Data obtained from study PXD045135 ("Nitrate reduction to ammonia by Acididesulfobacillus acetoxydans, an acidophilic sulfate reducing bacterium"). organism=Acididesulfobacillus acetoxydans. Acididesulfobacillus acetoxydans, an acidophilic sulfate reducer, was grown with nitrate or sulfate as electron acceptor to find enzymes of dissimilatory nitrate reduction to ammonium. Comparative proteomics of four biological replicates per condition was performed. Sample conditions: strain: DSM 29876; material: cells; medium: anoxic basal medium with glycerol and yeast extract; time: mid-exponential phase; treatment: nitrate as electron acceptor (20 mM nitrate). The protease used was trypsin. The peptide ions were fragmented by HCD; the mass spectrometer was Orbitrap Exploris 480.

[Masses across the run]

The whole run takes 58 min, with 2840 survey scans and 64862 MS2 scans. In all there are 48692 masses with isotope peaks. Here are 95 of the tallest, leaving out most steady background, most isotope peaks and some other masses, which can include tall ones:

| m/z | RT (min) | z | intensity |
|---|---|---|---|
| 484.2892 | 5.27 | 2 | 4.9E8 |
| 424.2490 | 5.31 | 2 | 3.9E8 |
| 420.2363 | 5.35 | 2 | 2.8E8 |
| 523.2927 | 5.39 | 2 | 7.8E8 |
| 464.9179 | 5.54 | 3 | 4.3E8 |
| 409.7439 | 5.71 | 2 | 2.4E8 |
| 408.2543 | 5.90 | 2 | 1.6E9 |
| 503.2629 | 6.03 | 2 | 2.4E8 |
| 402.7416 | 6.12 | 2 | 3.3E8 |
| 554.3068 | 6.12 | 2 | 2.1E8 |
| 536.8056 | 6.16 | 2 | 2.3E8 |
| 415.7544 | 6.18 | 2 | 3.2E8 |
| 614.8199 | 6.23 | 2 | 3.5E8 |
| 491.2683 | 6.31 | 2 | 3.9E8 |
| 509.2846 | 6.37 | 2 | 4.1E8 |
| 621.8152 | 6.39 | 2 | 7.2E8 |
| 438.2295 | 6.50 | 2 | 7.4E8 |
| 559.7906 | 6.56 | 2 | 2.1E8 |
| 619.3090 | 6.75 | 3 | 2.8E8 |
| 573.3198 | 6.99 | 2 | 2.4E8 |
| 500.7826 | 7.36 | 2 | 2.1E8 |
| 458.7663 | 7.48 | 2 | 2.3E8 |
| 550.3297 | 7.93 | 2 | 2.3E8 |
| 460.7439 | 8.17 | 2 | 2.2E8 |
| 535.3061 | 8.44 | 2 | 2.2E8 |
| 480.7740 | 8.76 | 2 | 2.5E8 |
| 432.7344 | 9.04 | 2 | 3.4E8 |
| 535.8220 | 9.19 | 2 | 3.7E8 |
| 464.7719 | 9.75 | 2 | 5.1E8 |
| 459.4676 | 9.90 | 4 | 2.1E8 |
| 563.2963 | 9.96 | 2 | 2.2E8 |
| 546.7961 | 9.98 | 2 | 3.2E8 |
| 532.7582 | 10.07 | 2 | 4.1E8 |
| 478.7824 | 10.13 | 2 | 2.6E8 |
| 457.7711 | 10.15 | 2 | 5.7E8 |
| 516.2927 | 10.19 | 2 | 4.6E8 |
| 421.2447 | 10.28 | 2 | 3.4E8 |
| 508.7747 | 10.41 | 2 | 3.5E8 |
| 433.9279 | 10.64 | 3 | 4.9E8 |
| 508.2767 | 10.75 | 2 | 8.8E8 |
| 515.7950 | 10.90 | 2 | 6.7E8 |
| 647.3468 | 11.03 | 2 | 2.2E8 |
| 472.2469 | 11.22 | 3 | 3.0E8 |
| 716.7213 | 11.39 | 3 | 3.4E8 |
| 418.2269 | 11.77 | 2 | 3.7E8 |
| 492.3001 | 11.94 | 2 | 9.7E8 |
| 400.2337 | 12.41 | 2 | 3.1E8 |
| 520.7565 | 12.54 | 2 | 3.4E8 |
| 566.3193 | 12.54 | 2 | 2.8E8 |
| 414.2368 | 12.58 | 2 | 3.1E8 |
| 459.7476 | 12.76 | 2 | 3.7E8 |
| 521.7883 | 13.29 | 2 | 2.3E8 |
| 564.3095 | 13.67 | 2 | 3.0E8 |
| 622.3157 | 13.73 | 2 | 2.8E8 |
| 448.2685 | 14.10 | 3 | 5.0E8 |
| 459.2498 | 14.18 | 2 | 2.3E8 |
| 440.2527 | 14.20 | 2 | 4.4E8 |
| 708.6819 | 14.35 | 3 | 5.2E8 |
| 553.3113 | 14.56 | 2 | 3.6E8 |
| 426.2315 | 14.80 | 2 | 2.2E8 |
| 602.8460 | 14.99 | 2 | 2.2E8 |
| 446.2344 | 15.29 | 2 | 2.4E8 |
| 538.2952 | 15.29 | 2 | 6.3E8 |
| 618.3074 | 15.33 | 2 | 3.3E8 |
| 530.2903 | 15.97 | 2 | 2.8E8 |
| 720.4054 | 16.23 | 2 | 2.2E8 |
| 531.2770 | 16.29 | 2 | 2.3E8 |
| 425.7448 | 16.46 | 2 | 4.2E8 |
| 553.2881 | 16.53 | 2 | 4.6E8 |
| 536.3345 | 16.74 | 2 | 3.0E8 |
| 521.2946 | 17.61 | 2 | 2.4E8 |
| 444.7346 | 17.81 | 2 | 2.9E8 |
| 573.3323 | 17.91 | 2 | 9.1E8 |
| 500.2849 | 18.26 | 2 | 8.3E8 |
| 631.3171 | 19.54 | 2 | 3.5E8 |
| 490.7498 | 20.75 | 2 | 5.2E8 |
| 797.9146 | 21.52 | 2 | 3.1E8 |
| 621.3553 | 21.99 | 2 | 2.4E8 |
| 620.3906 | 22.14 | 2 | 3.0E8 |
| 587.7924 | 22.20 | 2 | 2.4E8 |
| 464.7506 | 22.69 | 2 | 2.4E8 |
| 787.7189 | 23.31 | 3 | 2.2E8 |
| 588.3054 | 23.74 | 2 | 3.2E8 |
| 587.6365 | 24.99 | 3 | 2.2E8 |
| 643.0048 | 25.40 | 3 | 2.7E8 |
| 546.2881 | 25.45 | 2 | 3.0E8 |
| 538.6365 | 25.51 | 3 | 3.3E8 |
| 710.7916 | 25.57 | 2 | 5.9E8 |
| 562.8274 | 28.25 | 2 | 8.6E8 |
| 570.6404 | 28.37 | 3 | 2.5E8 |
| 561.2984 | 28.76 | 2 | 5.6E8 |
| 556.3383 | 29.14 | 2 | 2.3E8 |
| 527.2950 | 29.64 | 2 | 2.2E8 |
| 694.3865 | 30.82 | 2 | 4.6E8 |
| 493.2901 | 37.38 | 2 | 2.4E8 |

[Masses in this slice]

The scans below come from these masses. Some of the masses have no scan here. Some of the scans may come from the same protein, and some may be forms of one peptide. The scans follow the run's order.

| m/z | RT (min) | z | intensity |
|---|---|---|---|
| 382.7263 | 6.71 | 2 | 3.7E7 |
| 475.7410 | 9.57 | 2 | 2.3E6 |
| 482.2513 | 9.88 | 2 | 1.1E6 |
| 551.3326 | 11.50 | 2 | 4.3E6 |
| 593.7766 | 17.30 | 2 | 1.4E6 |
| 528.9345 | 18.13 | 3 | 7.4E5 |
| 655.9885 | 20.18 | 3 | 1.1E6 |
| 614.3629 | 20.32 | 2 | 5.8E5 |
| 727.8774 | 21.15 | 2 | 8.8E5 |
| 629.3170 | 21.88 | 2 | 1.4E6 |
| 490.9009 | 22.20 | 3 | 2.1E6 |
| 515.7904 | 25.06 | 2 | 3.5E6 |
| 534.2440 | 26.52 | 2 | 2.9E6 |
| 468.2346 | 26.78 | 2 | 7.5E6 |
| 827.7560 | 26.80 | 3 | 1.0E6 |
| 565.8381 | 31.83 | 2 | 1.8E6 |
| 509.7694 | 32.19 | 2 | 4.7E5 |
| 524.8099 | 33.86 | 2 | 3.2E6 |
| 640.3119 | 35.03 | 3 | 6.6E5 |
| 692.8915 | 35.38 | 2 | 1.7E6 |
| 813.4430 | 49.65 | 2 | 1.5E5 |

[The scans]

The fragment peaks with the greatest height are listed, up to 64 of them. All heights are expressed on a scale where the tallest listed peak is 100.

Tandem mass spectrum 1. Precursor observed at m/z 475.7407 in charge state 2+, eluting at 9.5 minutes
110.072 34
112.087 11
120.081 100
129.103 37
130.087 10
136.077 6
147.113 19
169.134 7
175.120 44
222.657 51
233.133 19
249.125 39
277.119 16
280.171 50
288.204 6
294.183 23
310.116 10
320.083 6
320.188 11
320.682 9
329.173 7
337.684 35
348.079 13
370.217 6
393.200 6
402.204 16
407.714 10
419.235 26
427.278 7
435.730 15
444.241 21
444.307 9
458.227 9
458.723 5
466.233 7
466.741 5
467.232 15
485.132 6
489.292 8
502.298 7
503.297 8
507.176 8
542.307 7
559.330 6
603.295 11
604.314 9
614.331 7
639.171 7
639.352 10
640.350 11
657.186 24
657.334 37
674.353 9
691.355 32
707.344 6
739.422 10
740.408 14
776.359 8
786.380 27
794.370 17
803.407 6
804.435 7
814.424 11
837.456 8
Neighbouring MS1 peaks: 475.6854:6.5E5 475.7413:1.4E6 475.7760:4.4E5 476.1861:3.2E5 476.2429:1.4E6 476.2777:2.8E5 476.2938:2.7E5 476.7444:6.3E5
Possible sequences: {"FEDDLRR": "confident"}
From: Cobalamin B12-binding domain protein (DEACI_0850, A0A8S0W202)
Fragment ions:
  112.087 imm R-NH3
  120.081 imm F
  175.120 y1
  249.125 a2
  277.119 b2
  280.171 y4^2
  329.173 y5-NH3^2
  337.684 y5^2
  393.200 y6-H2O^2
  402.204 y6^2
  427.278 y3-NH3
  444.307 y3
  466.741 parent-H2O^2
  467.232 parent-NH3^2
  507.176 b4
  542.307 y4-NH3
  559.330 y4
  657.334 y5-NH3
  674.353 y5
  776.359 b6
  786.380 y6-NH3
  803.407 y6

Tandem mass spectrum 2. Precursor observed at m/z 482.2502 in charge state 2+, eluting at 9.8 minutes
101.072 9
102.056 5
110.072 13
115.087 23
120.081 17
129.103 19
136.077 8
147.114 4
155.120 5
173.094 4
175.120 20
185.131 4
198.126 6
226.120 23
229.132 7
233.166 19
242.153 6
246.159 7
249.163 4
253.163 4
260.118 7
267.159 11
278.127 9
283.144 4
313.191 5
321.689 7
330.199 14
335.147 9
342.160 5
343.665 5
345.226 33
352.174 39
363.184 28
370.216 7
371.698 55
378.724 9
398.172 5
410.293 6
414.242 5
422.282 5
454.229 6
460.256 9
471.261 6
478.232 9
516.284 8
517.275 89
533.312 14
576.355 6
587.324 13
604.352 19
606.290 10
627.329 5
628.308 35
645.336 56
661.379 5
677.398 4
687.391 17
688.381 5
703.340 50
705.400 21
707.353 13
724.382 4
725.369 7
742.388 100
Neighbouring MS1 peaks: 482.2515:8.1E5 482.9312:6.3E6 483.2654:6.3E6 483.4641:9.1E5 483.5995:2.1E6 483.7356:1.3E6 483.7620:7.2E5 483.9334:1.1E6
Possible sequences: {"FLPQSESR": "fairly confident"}
From: Soluble lytic murein transglycosylase-like protein (DEACI_2021, A0A8S0XYK3)
Fragment ions:
  101.072 imm Q
  102.056 imm E
  120.081 imm F
  175.120 y1
  233.166 a2
  343.665 y6-NH3^2
  352.174 y6^2
  478.232 y4
  606.290 y5
  703.340 y6
Likely interfering peptide: KYLQATPQGDVAR/3 at m/z 482.93, with y2 246.159, y3 345.226, y4 460.256, y5 517.275, b4 533.312, b5 604.352, y6 645.336, b6 705.400, y7 742.388

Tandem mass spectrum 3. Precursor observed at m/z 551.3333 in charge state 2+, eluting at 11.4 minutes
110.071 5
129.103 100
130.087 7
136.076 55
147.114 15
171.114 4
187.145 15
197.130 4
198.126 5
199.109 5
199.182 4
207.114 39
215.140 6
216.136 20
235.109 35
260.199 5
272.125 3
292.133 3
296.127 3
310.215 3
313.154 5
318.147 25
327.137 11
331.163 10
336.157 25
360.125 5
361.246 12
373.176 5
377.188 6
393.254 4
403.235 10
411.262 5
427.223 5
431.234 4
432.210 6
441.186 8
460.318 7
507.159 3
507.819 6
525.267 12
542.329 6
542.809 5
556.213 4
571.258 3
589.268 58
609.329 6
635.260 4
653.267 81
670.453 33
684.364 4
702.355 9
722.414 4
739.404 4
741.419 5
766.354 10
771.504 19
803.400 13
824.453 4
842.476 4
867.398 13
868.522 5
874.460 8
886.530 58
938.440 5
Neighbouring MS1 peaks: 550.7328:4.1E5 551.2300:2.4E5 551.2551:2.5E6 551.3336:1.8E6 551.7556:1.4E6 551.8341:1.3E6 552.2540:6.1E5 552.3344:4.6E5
Possible sequences: {"SKDTPIVTIK": "confident"}
From: PTS system, Lactose/Cellobiose specific IIB subunit (DEACI_3091, A0A8S0XD12)
Fragment ions:
  129.103 y1-H2O
  130.087 y1-NH3
  147.114 y1
  198.126 b2-H2O
  199.109 b2-NH3
  216.136 b2
  260.199 y2
  310.215 internal PIV
  313.154 b3-H2O
  331.163 b3
  361.246 y3
  411.262 internal TPIV
  427.223 internal DTPI
  432.210 b4
  460.318 y4
  507.819 y9^2
  542.329 parent-H2O^2
  670.453 y6
  741.419 b7
  771.504 y7
  824.453 b8-H2O
  842.476 b8
  868.522 y8-H2O
  886.530 y8
Likely interfering peptide: YATLPDM(+15.99)M(+15.99)K/2 at m/z 551.26, with b2 235.109, b3 336.157, y3 441.186, y4 556.213, y5 653.267, y6 766.354, y7 867.398, y8 938.440

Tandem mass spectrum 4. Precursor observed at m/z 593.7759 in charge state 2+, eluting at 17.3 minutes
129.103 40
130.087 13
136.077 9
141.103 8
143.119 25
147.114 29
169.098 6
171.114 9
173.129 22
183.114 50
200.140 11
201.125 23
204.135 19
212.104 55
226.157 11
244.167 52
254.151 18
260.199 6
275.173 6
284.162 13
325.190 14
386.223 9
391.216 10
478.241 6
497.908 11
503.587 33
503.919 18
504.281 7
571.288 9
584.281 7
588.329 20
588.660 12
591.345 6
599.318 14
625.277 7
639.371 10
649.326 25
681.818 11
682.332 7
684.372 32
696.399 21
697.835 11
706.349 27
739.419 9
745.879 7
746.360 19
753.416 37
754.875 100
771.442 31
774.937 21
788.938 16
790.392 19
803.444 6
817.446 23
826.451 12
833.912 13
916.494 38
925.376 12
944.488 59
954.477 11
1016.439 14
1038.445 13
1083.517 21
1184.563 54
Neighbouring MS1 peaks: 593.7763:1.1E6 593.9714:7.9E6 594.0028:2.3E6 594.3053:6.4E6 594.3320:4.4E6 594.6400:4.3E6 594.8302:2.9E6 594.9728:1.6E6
Possible sequences: {"GLGDYQGDYKA": "tentative"}
From: tRNA-dihydrouridine synthase (DEACI_0559, A0A8S0Y1T3), if the peptide is right
Fragment ions:
  136.077 imm Y
  143.119 a2
  171.114 b2
  200.140 a3
  201.125 y2-NH3
  1016.439 y9

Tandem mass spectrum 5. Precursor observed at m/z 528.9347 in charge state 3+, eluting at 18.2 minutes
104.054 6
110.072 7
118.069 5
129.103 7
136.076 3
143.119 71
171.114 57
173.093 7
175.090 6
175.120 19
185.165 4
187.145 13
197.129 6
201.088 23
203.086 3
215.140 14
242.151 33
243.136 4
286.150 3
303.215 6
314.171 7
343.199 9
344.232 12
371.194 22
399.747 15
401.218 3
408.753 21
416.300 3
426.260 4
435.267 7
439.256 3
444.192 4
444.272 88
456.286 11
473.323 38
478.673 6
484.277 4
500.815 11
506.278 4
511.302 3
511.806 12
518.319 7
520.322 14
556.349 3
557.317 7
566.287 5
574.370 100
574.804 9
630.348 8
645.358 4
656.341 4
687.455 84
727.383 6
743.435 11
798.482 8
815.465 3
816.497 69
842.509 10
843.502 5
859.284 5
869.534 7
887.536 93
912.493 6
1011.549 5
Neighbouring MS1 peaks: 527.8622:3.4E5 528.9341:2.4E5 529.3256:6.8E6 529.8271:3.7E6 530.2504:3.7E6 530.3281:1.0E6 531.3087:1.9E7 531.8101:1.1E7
Possible sequences: {"MAAYHGADHIMVIR": "fairly confident"}
From: Cobalamin B12-binding domain protein (DEACI_0850, A0A8S0W202)
Fragment ions:
  104.054 imm M
  110.072 imm H
  136.076 imm Y
  175.090 a2
  175.120 y1
  203.086 b2
  506.278 y9^2
  518.319 y4
  574.804 y10^2
  656.341 y11^2
  727.383 y13^2
  1011.549 y9
Likely interfering peptide: GLAELTGIKR/2 at m/z 529.32, with b2 171.114, b3 242.151, y2 303.215, b4 371.194, y3 416.300, y4 473.323, b5 484.277, y5 574.370, y6 687.455, y7 816.497, y8 887.536

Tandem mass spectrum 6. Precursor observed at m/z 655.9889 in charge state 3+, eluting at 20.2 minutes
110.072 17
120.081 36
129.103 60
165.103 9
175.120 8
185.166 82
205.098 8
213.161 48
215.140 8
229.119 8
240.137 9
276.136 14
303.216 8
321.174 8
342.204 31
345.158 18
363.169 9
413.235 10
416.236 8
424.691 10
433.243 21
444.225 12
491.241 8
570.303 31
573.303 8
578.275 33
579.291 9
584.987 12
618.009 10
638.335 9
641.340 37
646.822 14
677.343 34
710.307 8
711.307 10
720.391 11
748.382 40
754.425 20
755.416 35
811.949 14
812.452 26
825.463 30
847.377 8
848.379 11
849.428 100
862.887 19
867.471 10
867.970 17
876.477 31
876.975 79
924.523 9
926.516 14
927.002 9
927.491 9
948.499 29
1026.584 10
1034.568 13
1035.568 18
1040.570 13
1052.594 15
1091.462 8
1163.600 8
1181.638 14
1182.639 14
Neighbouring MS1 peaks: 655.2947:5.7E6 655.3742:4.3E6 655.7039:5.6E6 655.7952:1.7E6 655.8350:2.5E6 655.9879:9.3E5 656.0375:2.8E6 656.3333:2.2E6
Possible sequences: {"IKYLDELDEEDNADKR": "fairly confident"}
From: Cobalamin B12-binding domain protein (DEACI_0850, A0A8S0W202)
Fragment ions:
  175.120 y1
  303.216 y2
  862.887 y14^2
  1091.462 y9
Likely interfering peptide: LVEIAEKEGAVAIAHGATGK/3 at m/z 655.37, with b2 213.161, b3 342.204, y5 433.243, y6 570.303, y7 641.340, y8 754.425, y9 825.463, y10 924.523, b10 1040.570, y12 1052.594, y13 1181.638

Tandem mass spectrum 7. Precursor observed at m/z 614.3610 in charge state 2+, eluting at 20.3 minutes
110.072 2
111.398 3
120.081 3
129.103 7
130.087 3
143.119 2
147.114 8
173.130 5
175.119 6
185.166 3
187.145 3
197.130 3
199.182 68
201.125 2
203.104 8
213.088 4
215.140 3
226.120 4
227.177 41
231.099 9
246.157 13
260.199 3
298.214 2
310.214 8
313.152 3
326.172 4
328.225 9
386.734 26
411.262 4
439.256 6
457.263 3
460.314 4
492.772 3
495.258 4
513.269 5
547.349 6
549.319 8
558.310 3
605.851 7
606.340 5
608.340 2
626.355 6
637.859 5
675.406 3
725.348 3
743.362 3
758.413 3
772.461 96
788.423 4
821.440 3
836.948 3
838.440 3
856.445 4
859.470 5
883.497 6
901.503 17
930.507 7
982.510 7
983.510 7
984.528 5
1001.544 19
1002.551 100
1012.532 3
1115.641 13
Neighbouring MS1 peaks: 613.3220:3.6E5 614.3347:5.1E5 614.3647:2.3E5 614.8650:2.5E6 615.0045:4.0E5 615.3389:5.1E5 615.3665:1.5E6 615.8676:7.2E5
Possible sequences: {"IIAATNQDLLR": "confident"}
From: Acetoacetate metabolism regulatory protein AtoC (DEACI_1948, A0A8S0WNF3)
Fragment ions:
  175.119 y1
  199.182 a2
  227.177 b2
  298.214 b3
  605.851 parent-NH3^2
  626.355 y5-H2O
  758.413 y6
  859.470 y7
  930.507 y8
  984.528 y9-NH3
  1001.544 y9
Likely interfering peptide: ILTEPQSSLIK/2 at m/z 614.87, with y1 147.114, y2 260.199, b3 328.225, y4 460.314, y5 547.349, y6 675.406, y7 772.461, b8 856.445, y8 901.503, y9 1002.551, y10 1115.641

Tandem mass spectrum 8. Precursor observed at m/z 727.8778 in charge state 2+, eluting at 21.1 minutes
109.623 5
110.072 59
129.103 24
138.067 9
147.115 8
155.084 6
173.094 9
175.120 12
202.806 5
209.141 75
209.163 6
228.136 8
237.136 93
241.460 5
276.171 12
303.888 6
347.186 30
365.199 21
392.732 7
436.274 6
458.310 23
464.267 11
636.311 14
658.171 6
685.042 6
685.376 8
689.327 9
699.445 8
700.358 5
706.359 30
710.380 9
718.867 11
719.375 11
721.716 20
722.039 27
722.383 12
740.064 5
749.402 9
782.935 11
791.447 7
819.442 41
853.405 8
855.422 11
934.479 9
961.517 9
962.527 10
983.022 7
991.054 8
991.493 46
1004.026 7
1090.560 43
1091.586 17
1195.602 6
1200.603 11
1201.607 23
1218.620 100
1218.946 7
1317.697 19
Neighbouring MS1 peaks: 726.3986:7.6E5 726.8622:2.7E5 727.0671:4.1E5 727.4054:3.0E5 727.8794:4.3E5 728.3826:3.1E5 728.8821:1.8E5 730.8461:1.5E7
Possible sequences: {"HVQVGDIPFGETR": "confident"}
From: Soluble lytic murein transglycosylase-like protein (DEACI_2021, A0A8S0XYK3)
Fragment ions:
  110.072 imm H
  175.120 y1
  209.141 a2
  228.136 internal VQ
  237.136 b2
  276.171 y2
  347.186 b3-H2O
  365.199 b3
  436.274 a4
  464.267 b4
  636.311 b6
  689.327 y6-NH3
  706.359 y6
  718.867 parent-H2O^2
  719.375 parent-NH3^2
  749.402 b7
  819.442 y7
  934.479 y8
  991.493 y9
  1090.560 y10
  1200.603 y11-H2O
  1201.607 y11-NH3
  1218.620 y11
  1317.697 y12

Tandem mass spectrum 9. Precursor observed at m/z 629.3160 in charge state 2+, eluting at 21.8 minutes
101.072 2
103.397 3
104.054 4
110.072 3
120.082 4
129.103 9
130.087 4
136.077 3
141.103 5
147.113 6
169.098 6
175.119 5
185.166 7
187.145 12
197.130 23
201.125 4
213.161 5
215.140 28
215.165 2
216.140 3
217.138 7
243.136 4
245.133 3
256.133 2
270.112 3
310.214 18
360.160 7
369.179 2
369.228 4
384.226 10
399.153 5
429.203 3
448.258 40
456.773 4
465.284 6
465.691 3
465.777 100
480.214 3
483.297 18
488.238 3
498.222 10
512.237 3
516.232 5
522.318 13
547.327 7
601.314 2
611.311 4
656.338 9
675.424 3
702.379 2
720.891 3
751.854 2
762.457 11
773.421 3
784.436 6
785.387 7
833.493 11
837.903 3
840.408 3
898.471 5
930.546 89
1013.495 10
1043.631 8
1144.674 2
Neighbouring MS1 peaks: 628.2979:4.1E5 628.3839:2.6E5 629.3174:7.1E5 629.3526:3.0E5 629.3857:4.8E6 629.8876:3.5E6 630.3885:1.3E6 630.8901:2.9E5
Possible sequences: {"MLDLEGETPPR": "fairly confident"}
From: tRNA-dihydrouridine synthase (DEACI_0559, A0A8S0Y1T3)
Fragment ions:
  104.054 imm M
  175.119 y1
  217.138 a2
  245.133 b2
  360.160 b3
  369.228 y3
  656.338 y6
  785.387 y7
  898.471 y8
  1013.495 y9
Likely interfering peptide: ITIPASKVPGFK/2 at m/z 629.39, with y1 147.113, b2 215.140, y4 448.258, y5 547.327, y6 675.424, y7 762.457, y8 833.493, y9 930.546, y10 1043.631, y11 1144.674

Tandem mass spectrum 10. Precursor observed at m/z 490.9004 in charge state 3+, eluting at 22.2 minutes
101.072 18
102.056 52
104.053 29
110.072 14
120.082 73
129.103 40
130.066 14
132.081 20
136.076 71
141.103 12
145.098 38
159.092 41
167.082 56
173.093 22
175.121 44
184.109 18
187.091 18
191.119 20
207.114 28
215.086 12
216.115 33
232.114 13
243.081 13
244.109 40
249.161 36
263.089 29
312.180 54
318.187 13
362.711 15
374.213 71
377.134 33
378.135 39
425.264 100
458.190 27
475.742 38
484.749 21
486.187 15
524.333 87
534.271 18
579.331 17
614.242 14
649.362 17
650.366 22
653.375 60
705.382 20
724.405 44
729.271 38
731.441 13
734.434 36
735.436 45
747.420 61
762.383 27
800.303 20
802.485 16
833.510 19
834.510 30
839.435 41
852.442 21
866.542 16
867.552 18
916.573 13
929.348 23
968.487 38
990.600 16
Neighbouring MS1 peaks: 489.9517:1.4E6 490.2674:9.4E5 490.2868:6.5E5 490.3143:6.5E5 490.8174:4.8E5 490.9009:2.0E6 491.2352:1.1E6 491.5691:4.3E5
Possible sequences: {"QMGWEDAEVIHR": "confident"}
From: Cobalamin B12-binding domain protein (DEACI_0850, A0A8S0W202)
Fragment ions:
  101.072 a1
  102.056 imm E
  104.053 imm M
  110.072 imm H
  159.092 imm W
  175.121 y1
  232.114 a2
  243.081 b2-NH3
  312.180 y2
  318.187 y5-H2O^2
  362.711 y6^2
  425.264 y3
  475.742 y8-H2O^2
  484.749 y8^2
  486.187 b4-NH3
  524.333 y4
  614.242 b5-H2O
  653.375 y5
  724.405 y6
  729.271 b6-H2O
  800.303 b7-H2O
  839.435 y7
  929.348 b8-H2O
  968.487 y8

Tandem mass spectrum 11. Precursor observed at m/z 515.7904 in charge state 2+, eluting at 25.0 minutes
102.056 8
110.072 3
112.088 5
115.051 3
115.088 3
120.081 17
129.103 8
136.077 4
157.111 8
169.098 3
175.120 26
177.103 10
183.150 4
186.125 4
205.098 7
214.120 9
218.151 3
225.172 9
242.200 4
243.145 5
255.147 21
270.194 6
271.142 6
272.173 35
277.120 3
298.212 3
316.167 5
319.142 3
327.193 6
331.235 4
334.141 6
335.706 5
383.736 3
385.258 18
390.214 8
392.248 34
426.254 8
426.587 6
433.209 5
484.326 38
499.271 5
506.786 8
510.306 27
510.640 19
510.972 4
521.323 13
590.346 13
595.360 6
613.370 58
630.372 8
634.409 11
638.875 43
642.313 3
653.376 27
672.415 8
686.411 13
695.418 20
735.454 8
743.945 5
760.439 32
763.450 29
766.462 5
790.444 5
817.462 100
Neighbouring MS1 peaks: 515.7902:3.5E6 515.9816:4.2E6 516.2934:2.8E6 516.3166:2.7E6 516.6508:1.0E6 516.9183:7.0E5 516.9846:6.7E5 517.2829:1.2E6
Possible sequences: {"GGVGFEVIPR": "confident"}
From: Cobalamin B12-binding domain protein (DEACI_0850, A0A8S0W202)
Fragment ions:
  102.056 imm E
  112.088 imm R-NH3
  115.051 b2
  120.081 imm F
  157.111 y1-H2O
  175.120 y1
  177.103 internal GF-CO
  186.125 a3
  205.098 internal GF
  214.120 b3
  243.145 a4
  255.147 y2-NH3
  271.142 b4
  272.173 y2
  277.120 internal FE
  334.141 internal GFE
  385.258 y3
  433.209 internal VGFE
  484.326 y4
  506.786 parent-H2O^2
  595.360 y5-H2O
  613.370 y5
  760.439 y6
  817.462 y7

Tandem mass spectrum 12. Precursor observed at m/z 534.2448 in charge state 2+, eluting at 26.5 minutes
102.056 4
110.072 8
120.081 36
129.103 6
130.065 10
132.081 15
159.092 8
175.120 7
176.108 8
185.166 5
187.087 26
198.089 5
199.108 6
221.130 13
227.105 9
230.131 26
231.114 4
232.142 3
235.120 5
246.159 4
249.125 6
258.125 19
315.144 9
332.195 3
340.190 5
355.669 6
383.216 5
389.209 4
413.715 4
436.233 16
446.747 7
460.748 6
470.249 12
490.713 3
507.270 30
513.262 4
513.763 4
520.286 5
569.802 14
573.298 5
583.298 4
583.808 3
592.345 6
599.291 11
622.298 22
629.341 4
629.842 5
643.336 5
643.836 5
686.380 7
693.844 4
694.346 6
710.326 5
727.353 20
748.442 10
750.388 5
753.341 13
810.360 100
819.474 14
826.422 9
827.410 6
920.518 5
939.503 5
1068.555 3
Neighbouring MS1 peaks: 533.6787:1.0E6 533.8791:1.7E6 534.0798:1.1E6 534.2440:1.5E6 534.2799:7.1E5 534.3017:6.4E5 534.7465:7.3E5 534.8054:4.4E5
Possible sequences: {"AWGMDAGFGR": "confident"}
From: Cobalamin B12-binding domain protein (DEACI_0850, A0A8S0W202)
Fragment ions:
  120.081 imm F
  159.092 imm W
  175.120 y1
  230.131 a2
  232.142 y2
  258.125 b2
  315.144 b3
  436.233 y4
  507.270 y5
  622.298 y6
  753.341 y7
  810.360 y8
Likely interfering peptide: IGAGHLHPHFAFVDPELVQESHAR/5 at m/z 533.68, with y2 246.159, y3 383.216, y4 470.249, y5 599.291, b7 686.380, y6 727.353, y7 826.422, y8 939.503, y9 1068.555

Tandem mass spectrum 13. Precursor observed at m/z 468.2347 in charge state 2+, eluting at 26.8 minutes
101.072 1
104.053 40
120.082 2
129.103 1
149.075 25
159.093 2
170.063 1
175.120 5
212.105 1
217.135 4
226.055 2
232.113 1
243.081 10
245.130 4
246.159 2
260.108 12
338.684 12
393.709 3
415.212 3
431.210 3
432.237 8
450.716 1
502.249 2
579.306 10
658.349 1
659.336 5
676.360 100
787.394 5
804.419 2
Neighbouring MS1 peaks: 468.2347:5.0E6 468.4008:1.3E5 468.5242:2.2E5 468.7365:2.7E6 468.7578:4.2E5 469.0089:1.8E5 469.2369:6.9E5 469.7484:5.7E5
Possible sequences: {"MQPFWAR": "confident"}
From: Multimeric flavodoxin WrbA (DEACI_2488, A0A8S0W8F9)
Fragment ions:
  101.072 imm Q
  104.053 imm M
  120.082 imm F
  159.093 imm W
  175.120 y1
  217.135 internal PF-CO
  232.113 a2
  243.081 b2-NH3
  245.130 internal PF
  246.159 y2
  260.108 b2
  338.684 y5^2
  415.212 y3-NH3
  431.210 internal PFW
  432.237 y3
  502.249 internal PFWA
  579.306 y4
  659.336 y5-NH3
  676.360 y5
  787.394 y6-NH3
  804.419 y6

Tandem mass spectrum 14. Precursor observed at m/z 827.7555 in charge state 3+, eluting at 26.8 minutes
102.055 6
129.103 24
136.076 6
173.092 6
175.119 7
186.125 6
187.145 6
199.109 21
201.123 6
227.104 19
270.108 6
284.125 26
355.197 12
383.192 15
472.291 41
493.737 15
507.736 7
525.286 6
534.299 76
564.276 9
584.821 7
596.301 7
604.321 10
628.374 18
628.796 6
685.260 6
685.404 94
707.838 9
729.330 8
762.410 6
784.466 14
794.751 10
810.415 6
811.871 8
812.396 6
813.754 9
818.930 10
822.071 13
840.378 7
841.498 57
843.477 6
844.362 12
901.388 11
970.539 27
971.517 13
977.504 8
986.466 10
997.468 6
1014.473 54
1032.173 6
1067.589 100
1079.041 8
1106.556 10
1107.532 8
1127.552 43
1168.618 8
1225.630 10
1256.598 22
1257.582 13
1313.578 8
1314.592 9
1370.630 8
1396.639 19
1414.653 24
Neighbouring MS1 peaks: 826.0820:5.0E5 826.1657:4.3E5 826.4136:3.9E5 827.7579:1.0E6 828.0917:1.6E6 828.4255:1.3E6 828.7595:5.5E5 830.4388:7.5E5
Possible sequences: {"TAGQSHFDGLIEGTPEGVGGVPISR": "confident"}
From: Cobalamin B12-binding domain protein (DEACI_0850, A0A8S0W202)
Fragment ions:
  102.055 imm E
  173.092 b2
  175.119 y1
  199.109 internal TP
  201.123 internal IS
  227.104 internal PE
  284.125 internal PEG
  383.192 internal PEGV
  472.291 y4
  507.736 b10^2
  525.286 y11-H2O^2
  534.299 y11^2
  564.276 b11^2
  584.821 y12^2
  604.321 y13-H2O^2
  628.374 y6
  628.796 b12^2
  685.404 y7
  707.838 b14^2
  729.330 b7
  784.466 y8
  811.871 b16-H2O^2
  822.071 parent-NH3^3
  840.378 b17-H2O^2
  841.498 y9
  844.362 b8
  901.388 b9
  970.539 y10
  986.466 a10
  1014.473 b10
  1067.589 y11
  1127.552 b11
  1168.618 y12
  1225.630 y13
  1256.598 b12
  1396.639 b14-H2O
  1414.653 b14

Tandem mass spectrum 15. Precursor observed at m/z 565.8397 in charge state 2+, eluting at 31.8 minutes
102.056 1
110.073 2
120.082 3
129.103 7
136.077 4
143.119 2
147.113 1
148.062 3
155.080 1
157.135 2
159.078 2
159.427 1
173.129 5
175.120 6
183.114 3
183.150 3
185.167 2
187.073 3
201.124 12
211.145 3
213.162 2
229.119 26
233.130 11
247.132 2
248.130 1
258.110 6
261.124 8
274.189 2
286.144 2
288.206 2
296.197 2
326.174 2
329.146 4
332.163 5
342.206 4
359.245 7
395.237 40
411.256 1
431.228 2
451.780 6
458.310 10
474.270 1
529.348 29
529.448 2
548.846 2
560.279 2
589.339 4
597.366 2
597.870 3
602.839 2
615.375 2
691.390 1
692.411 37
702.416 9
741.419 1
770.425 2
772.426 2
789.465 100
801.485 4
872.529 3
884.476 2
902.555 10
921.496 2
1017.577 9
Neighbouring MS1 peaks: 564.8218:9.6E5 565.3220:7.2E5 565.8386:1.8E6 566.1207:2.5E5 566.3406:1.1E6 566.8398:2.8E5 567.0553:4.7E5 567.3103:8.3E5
Possible sequences: {"LDLPYAVALR": "fairly confident"}
From: Cobalamin B12-binding domain protein (DEACI_0850, A0A8S0W202)
Fragment ions:
  136.077 imm Y
  175.120 y1
  183.150 internal LP-CO
  201.124 a2
  211.145 internal LP
  229.119 b2
  233.130 internal PY-CO
  261.124 internal PY
  288.206 y2
  326.174 internal DLP
  332.163 internal PYA
  342.206 b3
  359.245 y3
  395.237 y7^2
  431.228 internal PYAV
  451.780 y8^2
  458.310 y4
  529.348 y5
  692.411 y6
  772.426 b7
  789.465 y7
  902.555 y8
  1017.577 y9
Likely interfering peptide: DAAAVLETIAR/2 at m/z 565.32, with b2 187.073, b3 258.110, b4 329.146, y6 702.416, y7 801.485, y8 872.529, b9 884.476

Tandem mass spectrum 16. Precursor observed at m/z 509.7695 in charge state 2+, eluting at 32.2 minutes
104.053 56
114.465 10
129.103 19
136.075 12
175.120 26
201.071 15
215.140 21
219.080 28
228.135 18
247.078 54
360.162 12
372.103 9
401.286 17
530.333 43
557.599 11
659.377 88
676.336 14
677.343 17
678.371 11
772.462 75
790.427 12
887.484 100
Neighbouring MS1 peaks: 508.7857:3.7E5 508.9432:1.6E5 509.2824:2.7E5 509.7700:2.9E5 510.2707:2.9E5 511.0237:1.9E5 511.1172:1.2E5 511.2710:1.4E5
Possible sequences: {"MDIEEILR": "confident"}
From: Cobalamin B12-binding domain protein (DEACI_0850, A0A8S0W202)
Fragment ions:
  104.053 imm M
  175.120 y1
  219.080 a2
  247.078 b2
  360.162 b3
  401.286 y3
  530.333 y4
  659.377 y5
  772.462 y6
  887.484 y7

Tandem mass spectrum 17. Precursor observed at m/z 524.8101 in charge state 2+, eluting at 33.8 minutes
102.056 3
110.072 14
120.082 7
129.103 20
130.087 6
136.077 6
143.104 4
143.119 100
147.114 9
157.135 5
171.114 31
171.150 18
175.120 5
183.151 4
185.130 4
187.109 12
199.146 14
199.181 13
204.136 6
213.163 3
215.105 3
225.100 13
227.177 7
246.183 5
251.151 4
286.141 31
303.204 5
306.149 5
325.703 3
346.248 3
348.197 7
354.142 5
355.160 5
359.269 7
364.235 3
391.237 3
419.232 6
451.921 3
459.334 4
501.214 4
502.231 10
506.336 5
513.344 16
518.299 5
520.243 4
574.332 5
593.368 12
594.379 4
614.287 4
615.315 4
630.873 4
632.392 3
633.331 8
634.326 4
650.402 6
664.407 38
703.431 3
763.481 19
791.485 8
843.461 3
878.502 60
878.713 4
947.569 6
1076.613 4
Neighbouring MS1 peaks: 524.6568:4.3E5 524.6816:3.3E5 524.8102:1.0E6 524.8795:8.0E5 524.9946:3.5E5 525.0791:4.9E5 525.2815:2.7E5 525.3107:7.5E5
Possible sequences: {"GIDVASFLVK": "confident"}
From: Cobalamin B12-binding domain protein (DEACI_0850, A0A8S0W202)
Fragment ions:
  120.082 imm F
  129.103 y1-H2O
  130.087 y1-NH3
  143.119 a2
  147.114 y1
  171.114 b2
  187.109 internal DV-CO
  213.163 internal LV
  215.105 internal DV
  246.183 y2
  286.141 b3
  359.269 y3
  419.232 internal ASFL
  506.336 y4
  593.368 y5
  664.407 y6
  763.481 y7
  878.502 y8
Likely interfering peptide: VVILAEGVNAFIAKK/3 at m/z 524.66, with b2 199.146, y3 346.248, y4 459.334, y7 791.485, y9 947.569, y10 1076.613

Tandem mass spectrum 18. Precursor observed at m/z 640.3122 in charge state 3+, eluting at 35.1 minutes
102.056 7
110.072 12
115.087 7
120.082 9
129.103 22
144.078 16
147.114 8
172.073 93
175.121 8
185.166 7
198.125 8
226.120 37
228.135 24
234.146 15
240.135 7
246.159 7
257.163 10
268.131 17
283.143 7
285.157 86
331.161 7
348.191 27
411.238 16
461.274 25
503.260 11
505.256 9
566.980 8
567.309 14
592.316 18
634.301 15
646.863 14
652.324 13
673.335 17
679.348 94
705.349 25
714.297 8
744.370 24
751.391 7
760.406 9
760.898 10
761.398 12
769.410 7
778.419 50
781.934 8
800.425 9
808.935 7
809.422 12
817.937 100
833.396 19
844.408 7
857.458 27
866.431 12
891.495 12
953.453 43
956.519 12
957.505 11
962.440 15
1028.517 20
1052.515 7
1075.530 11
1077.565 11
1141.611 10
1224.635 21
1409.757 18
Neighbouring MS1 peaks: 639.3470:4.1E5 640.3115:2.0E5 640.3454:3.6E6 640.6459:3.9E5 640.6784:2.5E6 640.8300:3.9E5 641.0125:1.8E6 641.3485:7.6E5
Possible sequences: {"QGSNSAWLLEQAMQEAR": "fairly confident"}
From: Multimeric flavodoxin WrbA (DEACI_2488, A0A8S0W8F9)
Fragment ions:
  102.056 imm E
  175.121 y1
  246.159 y2
  503.260 y4
  634.301 y5
  679.348 y11-NH3^2
  705.349 y6
  714.297 b7-NH3
  833.396 y7
  844.408 b8
  957.505 b9
  962.440 y8
  1075.530 y9
Likely interfering peptide: NGLPQGKFDALVSMLNSK/3 at m/z 640.35, with y1 147.114, b2 172.073, y2 234.146, b3 285.157, y3 348.191, y4 461.274, y5 592.316, y7 778.419, y10 1077.565, b11 1141.611, y11 1224.635, y13 1409.757

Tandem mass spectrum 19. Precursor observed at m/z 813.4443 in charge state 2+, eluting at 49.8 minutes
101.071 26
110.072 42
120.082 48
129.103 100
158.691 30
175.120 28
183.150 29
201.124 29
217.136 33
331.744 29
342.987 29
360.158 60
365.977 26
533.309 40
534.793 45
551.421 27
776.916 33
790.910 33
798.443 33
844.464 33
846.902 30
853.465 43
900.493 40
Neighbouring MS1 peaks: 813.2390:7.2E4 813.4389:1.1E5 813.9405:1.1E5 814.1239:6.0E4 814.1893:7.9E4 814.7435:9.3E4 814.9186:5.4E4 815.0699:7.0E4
Possible sequences: no confident match

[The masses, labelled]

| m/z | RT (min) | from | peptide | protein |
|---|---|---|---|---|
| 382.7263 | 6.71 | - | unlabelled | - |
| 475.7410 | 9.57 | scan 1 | FEDDLRR | Cobalamin B12-binding domain protein (A0A8S0W202) |
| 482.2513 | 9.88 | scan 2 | FLPQSESR | Soluble lytic murein transglycosylase-like protein (A0A8S0XYK3) |
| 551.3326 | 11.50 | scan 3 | SKDTPIVTIK | PTS system, Lactose/Cellobiose specific IIB subunit (A0A8S0XD12) |
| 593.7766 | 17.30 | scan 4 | GLGDYQGDYKA (uncertain) | tRNA-dihydrouridine synthase (A0A8S0Y1T3), if the peptide is right |
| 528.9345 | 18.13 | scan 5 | MAAYHGADHIMVIR | Cobalamin B12-binding domain protein (A0A8S0W202) |
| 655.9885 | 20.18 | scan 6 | IKYLDELDEEDNADKR | Cobalamin B12-binding domain protein (A0A8S0W202) |
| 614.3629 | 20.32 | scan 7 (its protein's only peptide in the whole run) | IIAATNQDLLR | Acetoacetate metabolism regulatory protein AtoC (A0A8S0WNF3) (rests on one peptide) |
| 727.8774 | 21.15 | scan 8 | HVQVGDIPFGETR | Soluble lytic murein transglycosylase-like protein (A0A8S0XYK3) |
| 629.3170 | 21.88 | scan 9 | MLDLEGETPPR | tRNA-dihydrouridine synthase (A0A8S0Y1T3) |
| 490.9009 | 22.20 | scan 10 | QMGWEDAEVIHR | Cobalamin B12-binding domain protein (A0A8S0W202) |
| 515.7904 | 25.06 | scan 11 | GGVGFEVIPR | Cobalamin B12-binding domain protein (A0A8S0W202) |
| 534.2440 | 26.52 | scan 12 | AWGMDAGFGR | Cobalamin B12-binding domain protein (A0A8S0W202) |
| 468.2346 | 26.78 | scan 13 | MQPFWAR | Multimeric flavodoxin WrbA (A0A8S0W8F9) |
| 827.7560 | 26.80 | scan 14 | TAGQSHFDGLIEGTPEGVGGVPISR | Cobalamin B12-binding domain protein (A0A8S0W202) |
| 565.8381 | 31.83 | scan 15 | LDLPYAVALR | Cobalamin B12-binding domain protein (A0A8S0W202) |
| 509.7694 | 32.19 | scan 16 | MDIEEILR | Cobalamin B12-binding domain protein (A0A8S0W202) |
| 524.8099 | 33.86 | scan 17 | GIDVASFLVK | Cobalamin B12-binding domain protein (A0A8S0W202) |
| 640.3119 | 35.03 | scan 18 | QGSNSAWLLEQAMQEAR | Multimeric flavodoxin WrbA (A0A8S0W8F9) |
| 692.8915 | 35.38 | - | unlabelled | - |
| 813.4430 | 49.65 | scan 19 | unlabelled | - |

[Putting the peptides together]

- Scans 1, 5, 6, 10, 11, 12, 14, 15, 16 and 17: 10 peptides of Cobalamin B12-binding domain protein (DEACI_0850, A0A8S0W202). These scans cover residues 30-37, 104-110, 113-151, 293-302, 444-453, 492-507, 554-565, 720-729 and 733-742 of its 748 residues.
- Scans 2 and 8: 2 peptides of Soluble lytic murein transglycosylase-like protein (DEACI_2021, A0A8S0XYK3). These scans cover residues 73-80 and 163-175 of its 195 residues.
- Scans 13 and 18: 2 peptides of Multimeric flavodoxin WrbA (DEACI_2488, A0A8S0W8F9). These scans cover residues 14-30 and 102-108 of its 190 residues.